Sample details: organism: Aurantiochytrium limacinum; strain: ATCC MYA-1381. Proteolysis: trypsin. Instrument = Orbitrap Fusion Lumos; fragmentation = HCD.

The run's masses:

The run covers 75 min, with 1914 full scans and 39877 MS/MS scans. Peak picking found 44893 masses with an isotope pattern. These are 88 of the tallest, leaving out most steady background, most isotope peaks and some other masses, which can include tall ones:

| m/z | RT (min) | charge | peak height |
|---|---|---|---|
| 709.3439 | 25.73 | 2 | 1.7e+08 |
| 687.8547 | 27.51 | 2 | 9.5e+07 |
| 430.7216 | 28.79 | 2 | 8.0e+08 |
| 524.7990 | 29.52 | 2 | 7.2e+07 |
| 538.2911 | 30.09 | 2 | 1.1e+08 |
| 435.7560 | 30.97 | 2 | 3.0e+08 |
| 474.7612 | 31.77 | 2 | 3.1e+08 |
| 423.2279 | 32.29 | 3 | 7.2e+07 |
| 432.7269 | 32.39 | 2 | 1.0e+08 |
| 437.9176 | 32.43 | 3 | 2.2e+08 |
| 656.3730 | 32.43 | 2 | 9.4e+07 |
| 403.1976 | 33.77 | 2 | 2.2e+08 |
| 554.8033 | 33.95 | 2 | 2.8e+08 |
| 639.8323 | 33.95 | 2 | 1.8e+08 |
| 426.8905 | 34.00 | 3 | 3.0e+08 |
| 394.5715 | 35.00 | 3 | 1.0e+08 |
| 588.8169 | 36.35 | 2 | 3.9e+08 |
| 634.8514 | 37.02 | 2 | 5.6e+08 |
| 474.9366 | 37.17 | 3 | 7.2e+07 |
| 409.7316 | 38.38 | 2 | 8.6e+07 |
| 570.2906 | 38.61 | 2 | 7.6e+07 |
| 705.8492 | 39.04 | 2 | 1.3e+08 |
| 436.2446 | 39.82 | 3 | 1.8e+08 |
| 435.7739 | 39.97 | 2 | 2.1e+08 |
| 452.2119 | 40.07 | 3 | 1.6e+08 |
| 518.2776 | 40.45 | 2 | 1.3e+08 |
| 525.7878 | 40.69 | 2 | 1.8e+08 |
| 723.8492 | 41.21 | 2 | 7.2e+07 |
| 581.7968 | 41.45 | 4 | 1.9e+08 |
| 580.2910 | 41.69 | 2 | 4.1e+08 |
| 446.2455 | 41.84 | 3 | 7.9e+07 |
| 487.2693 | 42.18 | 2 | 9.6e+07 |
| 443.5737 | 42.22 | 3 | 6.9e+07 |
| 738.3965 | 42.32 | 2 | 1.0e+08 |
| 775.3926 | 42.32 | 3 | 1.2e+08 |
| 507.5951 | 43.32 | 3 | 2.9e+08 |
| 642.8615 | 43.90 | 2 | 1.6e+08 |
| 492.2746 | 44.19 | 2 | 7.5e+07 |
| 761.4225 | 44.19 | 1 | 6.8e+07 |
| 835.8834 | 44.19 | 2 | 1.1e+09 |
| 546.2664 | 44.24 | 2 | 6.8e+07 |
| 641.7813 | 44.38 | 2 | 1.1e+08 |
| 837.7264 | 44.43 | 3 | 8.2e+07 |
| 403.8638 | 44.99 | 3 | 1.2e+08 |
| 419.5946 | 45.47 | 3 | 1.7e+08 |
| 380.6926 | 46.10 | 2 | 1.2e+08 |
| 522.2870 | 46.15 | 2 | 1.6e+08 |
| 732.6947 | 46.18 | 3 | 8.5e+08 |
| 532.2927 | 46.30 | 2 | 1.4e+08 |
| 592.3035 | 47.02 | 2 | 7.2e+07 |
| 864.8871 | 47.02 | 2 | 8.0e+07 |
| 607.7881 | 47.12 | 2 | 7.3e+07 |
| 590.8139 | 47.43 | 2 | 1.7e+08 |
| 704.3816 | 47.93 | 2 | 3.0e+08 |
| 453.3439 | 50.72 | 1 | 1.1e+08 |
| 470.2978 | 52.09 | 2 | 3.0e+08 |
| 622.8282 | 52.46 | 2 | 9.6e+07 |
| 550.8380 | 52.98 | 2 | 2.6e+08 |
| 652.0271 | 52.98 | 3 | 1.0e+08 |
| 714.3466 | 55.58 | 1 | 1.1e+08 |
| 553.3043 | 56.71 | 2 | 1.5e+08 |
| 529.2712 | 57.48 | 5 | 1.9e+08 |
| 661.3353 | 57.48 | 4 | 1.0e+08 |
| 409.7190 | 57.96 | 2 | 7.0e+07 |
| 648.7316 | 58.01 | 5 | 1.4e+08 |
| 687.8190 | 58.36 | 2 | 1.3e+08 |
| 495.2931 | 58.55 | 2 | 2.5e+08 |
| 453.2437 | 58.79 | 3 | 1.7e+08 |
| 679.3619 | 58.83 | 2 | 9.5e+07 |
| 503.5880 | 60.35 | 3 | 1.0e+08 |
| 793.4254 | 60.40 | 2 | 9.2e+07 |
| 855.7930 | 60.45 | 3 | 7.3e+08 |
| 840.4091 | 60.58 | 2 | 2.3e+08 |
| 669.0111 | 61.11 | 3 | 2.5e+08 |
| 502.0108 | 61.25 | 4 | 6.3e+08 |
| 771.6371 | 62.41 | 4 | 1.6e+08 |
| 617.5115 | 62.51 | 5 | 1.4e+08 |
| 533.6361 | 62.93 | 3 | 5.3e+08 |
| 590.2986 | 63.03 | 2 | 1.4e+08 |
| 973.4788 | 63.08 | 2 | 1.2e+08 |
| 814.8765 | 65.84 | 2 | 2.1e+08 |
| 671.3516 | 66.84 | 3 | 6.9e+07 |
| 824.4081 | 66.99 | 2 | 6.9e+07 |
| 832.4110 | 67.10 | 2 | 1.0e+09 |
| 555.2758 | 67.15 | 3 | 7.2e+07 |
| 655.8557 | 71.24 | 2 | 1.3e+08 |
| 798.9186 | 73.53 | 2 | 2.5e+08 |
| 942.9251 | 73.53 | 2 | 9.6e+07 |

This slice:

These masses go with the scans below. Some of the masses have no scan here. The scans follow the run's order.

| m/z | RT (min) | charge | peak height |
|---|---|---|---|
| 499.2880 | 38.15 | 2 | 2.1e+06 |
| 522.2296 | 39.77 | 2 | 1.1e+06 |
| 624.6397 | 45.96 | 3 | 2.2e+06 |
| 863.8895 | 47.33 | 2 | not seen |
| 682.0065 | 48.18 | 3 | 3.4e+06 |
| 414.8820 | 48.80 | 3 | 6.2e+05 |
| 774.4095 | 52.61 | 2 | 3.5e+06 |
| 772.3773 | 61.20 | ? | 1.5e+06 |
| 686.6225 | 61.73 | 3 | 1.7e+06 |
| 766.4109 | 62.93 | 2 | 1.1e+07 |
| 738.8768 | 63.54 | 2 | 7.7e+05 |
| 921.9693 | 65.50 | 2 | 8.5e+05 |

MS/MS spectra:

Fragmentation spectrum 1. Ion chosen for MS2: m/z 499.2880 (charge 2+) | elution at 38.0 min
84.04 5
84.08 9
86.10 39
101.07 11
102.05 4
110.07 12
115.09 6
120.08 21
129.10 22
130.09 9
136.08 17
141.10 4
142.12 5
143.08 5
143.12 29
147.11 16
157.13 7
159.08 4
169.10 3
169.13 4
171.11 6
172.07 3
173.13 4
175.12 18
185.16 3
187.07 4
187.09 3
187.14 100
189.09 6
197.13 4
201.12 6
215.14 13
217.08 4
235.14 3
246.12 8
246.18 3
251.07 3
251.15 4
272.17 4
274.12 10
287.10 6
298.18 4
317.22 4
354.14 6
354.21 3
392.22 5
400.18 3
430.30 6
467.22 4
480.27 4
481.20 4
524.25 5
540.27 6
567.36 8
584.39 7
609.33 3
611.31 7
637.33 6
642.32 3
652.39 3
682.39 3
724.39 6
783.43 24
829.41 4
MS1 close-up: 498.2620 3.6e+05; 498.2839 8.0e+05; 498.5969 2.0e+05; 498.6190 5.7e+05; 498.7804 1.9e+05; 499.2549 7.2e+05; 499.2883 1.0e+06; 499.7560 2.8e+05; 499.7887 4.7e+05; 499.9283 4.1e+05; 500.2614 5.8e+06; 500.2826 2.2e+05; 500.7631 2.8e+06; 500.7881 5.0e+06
ID: TITDHLGIK
ID confidence: 99%
Alternative assignments: none
Labelled peaks:
mz,ion
84.08,K-NH3 immonium
86.10,L/I immonium
110.07,H immonium
129.10,y1-H2O
130.09,y1-NH3
143.12,LG-CO internal
147.11,y1
171.11,LG internal
187.14,a2
189.09,TD-CO internal
197.13,b2-H2O
215.14,b2
217.08,TD internal
251.15,HL internal
298.18,b3-H2O
317.22,y3
354.14,TDH internal
392.22,y7++
430.30,y4
467.22,ITDH internal
567.36,y5
682.39,y6
783.43,y7

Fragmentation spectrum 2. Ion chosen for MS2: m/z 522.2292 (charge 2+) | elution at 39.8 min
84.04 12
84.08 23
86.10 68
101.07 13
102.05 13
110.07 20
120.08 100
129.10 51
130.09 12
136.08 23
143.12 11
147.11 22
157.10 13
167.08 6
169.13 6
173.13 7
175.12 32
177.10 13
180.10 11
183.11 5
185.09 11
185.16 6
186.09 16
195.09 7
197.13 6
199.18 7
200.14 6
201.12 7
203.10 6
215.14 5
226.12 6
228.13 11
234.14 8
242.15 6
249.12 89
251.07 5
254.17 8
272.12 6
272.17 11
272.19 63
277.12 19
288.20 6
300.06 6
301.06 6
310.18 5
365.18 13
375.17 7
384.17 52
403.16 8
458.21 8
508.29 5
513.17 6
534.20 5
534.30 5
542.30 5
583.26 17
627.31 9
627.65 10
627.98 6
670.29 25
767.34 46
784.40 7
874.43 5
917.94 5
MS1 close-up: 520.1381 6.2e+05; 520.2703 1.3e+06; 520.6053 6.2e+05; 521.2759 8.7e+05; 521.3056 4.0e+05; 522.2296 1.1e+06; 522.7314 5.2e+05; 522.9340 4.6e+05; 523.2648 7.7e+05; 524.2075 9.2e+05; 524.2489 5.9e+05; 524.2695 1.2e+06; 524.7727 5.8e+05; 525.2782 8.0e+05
ID: FEPSSMMSK
ID confidence: 99%
Alternative assignments: none
Labelled peaks:
mz,ion
84.04,E-H2O immonium
84.08,K-NH3 immonium
102.05,E immonium
120.08,F immonium
129.10,y1-H2O
130.09,y1-NH3
147.11,y1
234.14,y2
249.12,a2
272.12,PSS internal
277.12,b2
365.18,y3
375.17,y7-H2O++
384.17,y7++
403.16,PSSM internal
534.20,PSSMM internal
583.26,y5
670.29,y6
767.34,y7

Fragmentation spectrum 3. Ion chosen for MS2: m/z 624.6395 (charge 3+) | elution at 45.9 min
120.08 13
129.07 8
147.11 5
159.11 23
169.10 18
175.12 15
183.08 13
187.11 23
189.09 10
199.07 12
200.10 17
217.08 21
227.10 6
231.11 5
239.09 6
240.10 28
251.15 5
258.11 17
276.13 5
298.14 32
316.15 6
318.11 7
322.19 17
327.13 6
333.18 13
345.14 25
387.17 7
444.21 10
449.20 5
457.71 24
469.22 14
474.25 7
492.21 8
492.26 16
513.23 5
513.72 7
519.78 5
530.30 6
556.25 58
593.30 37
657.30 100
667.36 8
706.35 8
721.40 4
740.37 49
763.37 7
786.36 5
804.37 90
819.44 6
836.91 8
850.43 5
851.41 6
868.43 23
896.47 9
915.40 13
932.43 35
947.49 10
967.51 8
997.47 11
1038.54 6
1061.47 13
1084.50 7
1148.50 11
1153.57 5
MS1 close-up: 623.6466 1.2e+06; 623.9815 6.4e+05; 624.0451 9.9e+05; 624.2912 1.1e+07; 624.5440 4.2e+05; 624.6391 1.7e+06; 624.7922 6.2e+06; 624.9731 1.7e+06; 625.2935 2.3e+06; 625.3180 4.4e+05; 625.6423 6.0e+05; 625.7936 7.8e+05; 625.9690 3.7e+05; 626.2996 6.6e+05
ID: AQFGSDLDAATQHQLNR
ID confidence: 90%
Alternative assignments: none
Labelled peaks:
mz,ion
120.08,F immonium
175.12,y1
183.08,b2-NH3
200.10,b2
387.17,b4-NH3
519.78,y9++
530.30,y4
667.36,y5
763.37,y14++
836.91,y15++
896.47,y7
967.51,y8
1038.54,y9
1153.57,y10

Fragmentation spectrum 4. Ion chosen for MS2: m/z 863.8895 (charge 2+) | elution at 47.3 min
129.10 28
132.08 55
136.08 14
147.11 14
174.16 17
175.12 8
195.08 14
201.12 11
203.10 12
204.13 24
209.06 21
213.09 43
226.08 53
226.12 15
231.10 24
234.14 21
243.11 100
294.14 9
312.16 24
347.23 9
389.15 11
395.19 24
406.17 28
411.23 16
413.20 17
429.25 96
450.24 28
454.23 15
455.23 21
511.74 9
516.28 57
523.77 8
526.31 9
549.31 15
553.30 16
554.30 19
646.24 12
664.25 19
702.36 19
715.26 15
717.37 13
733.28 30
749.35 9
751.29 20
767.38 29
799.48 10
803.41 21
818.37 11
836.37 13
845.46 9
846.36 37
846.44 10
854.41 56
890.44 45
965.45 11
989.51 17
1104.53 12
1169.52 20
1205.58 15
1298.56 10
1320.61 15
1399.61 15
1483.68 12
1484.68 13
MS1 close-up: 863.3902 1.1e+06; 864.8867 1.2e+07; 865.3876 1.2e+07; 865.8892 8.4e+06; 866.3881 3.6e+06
ID: NQYDTDVSTWSPQGK with an M+1 precursor
ID confidence: 99%
Alternative assignments: none
Labelled peaks:
mz,ion
129.10,y1-H2O
136.08,Y immonium
147.11,y1
204.13,y2
226.08,b2-NH3
243.11,b2
389.15,b3-NH3
406.17,b3
411.23,y4-H2O
429.25,y4
516.28,y5
702.36,y6
803.41,y7
890.44,y8
989.51,y9
1104.53,y10
1205.58,y11
1320.61,y12
1483.68,y13
1484.68,y13 13C

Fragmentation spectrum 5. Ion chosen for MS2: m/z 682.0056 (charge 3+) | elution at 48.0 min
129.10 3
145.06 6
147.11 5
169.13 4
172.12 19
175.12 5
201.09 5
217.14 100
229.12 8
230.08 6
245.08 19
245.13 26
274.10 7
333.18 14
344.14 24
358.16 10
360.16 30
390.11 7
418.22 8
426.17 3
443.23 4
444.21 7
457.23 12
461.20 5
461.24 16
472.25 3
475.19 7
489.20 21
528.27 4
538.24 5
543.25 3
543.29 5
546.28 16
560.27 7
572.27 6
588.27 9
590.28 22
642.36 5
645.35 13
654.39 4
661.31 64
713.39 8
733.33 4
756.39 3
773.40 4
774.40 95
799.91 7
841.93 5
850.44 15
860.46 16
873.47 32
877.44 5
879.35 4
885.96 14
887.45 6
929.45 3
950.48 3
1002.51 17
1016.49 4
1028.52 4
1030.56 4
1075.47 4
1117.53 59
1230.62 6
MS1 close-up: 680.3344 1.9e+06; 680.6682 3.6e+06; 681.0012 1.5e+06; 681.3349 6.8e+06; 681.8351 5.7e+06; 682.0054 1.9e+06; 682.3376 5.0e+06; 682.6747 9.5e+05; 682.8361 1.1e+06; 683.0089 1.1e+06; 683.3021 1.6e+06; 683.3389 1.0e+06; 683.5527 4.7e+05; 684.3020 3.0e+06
ID: not identified

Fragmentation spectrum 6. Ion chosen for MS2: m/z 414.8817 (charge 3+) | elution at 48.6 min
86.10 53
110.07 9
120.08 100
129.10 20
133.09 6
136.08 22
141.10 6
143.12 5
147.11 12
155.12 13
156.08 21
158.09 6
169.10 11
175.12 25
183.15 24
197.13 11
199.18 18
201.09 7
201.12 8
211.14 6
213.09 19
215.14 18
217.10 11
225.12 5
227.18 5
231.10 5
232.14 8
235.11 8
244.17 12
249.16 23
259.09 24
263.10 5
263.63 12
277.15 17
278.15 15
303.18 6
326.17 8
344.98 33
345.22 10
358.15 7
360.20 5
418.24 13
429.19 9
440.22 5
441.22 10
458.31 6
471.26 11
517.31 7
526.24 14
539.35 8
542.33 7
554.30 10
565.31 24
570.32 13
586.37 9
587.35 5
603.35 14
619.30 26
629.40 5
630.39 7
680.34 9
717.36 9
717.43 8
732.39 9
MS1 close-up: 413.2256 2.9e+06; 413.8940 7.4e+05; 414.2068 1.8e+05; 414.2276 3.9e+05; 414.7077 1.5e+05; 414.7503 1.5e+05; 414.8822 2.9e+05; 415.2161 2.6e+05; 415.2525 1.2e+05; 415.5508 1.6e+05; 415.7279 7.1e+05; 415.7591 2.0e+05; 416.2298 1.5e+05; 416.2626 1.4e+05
ID: KAGVDVFPAVCH
ID confidence: 99%
Alternative assignments: none
Labelled peaks:
mz,ion
110.07,H immonium
120.08,b3-H2O++
156.08,y1
259.09,y2
263.63,y5++
277.15,b6-NH3++
358.15,y3
429.19,y4
471.26,b5
526.24,y5
542.33,a6
570.32,b6

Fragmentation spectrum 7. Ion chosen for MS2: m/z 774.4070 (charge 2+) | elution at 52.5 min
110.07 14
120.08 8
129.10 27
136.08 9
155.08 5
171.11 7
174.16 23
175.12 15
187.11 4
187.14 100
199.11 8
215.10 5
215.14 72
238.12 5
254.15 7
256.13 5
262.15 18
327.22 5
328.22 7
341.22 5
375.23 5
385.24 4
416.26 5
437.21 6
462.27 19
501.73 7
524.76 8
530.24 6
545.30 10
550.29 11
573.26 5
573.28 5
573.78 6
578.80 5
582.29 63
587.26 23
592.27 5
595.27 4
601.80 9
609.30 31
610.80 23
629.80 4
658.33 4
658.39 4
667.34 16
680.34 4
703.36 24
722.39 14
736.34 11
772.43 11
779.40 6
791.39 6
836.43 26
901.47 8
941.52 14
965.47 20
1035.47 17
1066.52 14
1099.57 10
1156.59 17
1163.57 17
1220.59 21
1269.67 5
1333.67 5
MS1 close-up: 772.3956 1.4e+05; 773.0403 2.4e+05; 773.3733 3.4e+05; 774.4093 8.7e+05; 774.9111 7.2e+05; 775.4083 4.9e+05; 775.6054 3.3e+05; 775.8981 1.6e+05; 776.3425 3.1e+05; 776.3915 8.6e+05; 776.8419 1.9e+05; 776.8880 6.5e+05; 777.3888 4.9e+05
ID: TILGPTENIM[Oxidation]SISR
ID confidence: 99%
Alternative assignments: none
Labelled peaks:
mz,ion
155.08,GP internal
171.11,LG internal
175.12,y1
187.14,a2
199.11,PT internal
215.14,b2
238.12,GPT-H2O internal
256.13,GPT internal
262.15,y2
328.22,b3
375.23,y3
385.24,b4
462.27,y4
524.76,y9-H2O++
545.30,y5-CH4SO
550.29,y10-CH4SO++
573.28,y10-H2O++
573.78,y10-NH3++
578.80,y11-CH4SO++
582.29,y10++
592.27,y5-NH3
601.80,y11-H2O++
609.30,y5
610.80,y11++
658.33,y12-H2O++
658.39,y6-CH4SO
667.34,y12++
722.39,y6
772.43,y7-CH4SO
836.43,y7
901.47,y8-CH4SO
965.47,y8
1066.52,y9
1099.57,y10-CH4SO
1156.59,y11-CH4SO
1163.57,y10
1220.59,y11
1269.67,y12-CH4SO
1333.67,y12

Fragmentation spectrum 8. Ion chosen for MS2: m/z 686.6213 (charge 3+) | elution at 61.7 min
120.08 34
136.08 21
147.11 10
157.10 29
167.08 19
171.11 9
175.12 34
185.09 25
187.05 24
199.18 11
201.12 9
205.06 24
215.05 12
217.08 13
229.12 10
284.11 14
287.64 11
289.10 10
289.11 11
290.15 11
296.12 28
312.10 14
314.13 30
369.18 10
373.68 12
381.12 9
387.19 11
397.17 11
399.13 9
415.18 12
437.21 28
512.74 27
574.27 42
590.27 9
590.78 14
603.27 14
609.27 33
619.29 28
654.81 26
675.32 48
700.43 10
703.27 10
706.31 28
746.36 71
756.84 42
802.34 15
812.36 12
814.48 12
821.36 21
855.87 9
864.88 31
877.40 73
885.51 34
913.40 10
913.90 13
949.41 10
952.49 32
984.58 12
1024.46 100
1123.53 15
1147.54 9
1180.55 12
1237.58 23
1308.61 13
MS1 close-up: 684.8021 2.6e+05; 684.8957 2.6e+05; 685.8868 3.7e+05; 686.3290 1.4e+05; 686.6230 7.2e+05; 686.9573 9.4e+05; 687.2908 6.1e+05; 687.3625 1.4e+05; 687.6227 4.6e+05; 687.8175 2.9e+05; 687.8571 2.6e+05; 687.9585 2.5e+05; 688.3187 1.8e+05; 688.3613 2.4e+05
ID: ECPSETCAGGVFMATHFDR
ID confidence: 99%
Alternative assignments: none
Labelled peaks:
mz,ion
120.08,F immonium
157.10,GV internal
167.08,PS-H2O internal
175.12,y1
185.09,PS internal
205.06,a2
215.05,b2-H2O
217.08,SE internal
287.64,y4++
289.10,CAGG internal
290.15,y2
296.12,PSE-H2O internal
312.10,b3-H2O
314.13,PSE internal
373.68,y6++
399.13,b4-H2O
415.18,PSET internal
437.21,y3
512.74,y8++
574.27,y4
590.78,y10++
609.27,y17+++
619.29,y11++
654.81,y12++
675.32,y5
706.31,y13++
746.36,y6
756.84,y14++
812.36,y15-H2O++
821.36,y15++
855.87,y16-H2O++
864.88,y16++
877.40,y7
913.40,y17++
913.90,y17++ 13C
1024.46,y8
1123.53,y9
1180.55,y10
1237.58,y11
1308.61,y12

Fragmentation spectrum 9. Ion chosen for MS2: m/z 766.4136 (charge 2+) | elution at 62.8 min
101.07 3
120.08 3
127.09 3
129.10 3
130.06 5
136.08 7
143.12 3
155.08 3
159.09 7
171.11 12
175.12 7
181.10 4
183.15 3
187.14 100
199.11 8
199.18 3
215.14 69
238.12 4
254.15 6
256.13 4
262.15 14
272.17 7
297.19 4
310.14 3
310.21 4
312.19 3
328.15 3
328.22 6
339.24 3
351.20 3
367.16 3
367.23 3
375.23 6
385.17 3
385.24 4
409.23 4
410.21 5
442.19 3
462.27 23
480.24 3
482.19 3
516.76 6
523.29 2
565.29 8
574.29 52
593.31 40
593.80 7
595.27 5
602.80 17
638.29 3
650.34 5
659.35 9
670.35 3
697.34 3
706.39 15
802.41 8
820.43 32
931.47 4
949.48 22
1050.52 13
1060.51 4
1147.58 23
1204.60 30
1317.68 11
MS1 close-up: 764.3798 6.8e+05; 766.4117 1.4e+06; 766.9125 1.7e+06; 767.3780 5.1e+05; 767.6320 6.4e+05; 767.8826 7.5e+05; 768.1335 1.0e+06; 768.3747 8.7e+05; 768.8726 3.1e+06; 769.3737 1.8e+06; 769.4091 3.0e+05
Against scan 7, this peptide measures about 15.99 Da lighter. Shared peaks include that scan's b2, b3, b4, y1, y2, y3 and y4. Moved by the same mass: that scan's y5 to 593.31, y6 to 706.39, y7 to 820.43, y8 to 949.48, y9 to 1050.52.
ID: TILGPTENIMSISR
ID confidence: 99%
Alternative assignments: none
Labelled peaks:
mz,ion
127.09,GP-CO internal
143.12,LG-CO internal
155.08,GP internal
171.11,LG internal
175.12,y1
181.10,PT-H2O internal
187.14,a2
199.11,PT internal
215.14,b2
238.12,GPT-H2O internal
256.13,GPT internal
262.15,y2
310.14,PTE-H2O internal
310.21,b3-H2O
328.15,PTE internal
328.22,b3
367.23,b4-H2O
375.23,y3
385.17,GPTE internal
385.24,b4
442.19,PTEN internal
462.27,y4
516.76,y9-H2O++
565.29,y10-H2O++
574.29,y10++
593.31,y5
593.80,y11-H2O++
602.80,y11++
650.34,y12-H2O++
659.35,y12++
706.39,y6
820.43,y7
931.47,y8-H2O
949.48,y8
1050.52,y9
1147.58,y10
1204.60,y11
1317.68,y12

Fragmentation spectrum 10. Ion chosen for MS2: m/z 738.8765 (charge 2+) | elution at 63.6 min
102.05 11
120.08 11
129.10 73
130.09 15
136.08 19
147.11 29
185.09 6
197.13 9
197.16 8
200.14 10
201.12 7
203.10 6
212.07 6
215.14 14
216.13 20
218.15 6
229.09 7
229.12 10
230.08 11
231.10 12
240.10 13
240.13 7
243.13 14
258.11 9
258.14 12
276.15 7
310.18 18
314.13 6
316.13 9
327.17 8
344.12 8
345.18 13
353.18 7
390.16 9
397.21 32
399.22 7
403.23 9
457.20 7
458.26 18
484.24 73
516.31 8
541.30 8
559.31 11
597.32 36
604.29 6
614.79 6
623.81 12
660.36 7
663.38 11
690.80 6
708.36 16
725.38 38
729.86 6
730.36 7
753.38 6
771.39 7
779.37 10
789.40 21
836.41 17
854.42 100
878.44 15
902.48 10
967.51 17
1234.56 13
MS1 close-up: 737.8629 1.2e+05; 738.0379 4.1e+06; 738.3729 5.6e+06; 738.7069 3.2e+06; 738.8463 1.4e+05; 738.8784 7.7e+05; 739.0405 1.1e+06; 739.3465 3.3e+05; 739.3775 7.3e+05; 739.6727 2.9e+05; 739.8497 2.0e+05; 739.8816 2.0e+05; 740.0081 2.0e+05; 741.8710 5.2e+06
ID: KIGDEYFSFIEK with an M+1 precursor
ID confidence: 80%
Alternative assignments: another sequence or form, 20%
Labelled peaks:
mz,ion
102.05,E immonium
120.08,F immonium
129.10,y1-H2O
130.09,y1-NH3
136.08,Y immonium
147.11,y1
258.14,y2-H2O
276.15,y2
397.21,b4-NH3
729.86,p-NH3++
730.36,p-NH3++ 13C
753.38,y6-NH3
1234.56,y10

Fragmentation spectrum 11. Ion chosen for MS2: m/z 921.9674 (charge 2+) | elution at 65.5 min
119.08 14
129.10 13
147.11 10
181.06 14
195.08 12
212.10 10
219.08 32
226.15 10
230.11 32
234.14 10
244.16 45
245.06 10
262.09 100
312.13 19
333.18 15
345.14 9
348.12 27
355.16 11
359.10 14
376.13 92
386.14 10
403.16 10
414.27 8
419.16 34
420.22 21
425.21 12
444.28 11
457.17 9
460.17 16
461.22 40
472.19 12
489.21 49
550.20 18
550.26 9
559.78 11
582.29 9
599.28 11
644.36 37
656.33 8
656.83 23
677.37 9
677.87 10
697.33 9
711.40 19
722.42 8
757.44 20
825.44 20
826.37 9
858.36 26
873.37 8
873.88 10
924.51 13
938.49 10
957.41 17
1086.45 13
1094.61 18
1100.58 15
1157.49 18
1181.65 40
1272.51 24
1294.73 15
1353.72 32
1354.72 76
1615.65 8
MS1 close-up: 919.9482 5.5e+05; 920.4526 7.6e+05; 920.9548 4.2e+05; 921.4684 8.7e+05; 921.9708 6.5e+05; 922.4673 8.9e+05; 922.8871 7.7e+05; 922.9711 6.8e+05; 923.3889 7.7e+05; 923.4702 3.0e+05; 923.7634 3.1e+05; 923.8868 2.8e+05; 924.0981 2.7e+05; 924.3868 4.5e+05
ID: NM[Oxidation]NLPGVEVDLPTIGEK with an M+1 precursor
ID confidence: 99%
Alternative assignments: none
Labelled peaks:
mz,ion
129.10,y1-H2O
147.11,y1
245.06,b2-NH3
262.09,b2
312.13,b3-CH4SO
333.18,y3
359.10,b3-NH3
376.13,b3
425.21,b4-CH4SO
461.22,a4
472.19,b4-NH3
489.21,b4
644.36,y6
677.37,y13++
677.87,y13++ 13C
757.44,y7
1100.58,y10
1181.65,y11-H2O
1353.72,y13
1354.72,y13 13C

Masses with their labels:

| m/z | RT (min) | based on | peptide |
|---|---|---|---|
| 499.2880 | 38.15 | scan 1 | TITDHLGIK |
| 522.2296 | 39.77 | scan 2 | FEPSSMMSK |
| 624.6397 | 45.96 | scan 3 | AQFGSDLDAATQHQLNR |
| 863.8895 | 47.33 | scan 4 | NQYDTDVSTWSPQGK with an M+1 precursor |
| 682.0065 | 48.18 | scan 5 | unlabelled |
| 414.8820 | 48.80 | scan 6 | KAGVDVFPAVCH |
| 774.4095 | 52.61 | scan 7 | TILGPTENIM[Oxidation]SISR |
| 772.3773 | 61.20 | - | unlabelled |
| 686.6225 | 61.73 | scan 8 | ECPSETCAGGVFMATHFDR |
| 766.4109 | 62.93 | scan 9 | TILGPTENIMSISR |
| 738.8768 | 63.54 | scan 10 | KIGDEYFSFIEK with an M+1 precursor (uncertain) |
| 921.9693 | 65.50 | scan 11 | NM[Oxidation]NLPGVEVDLPTIGEK with an M+1 precursor |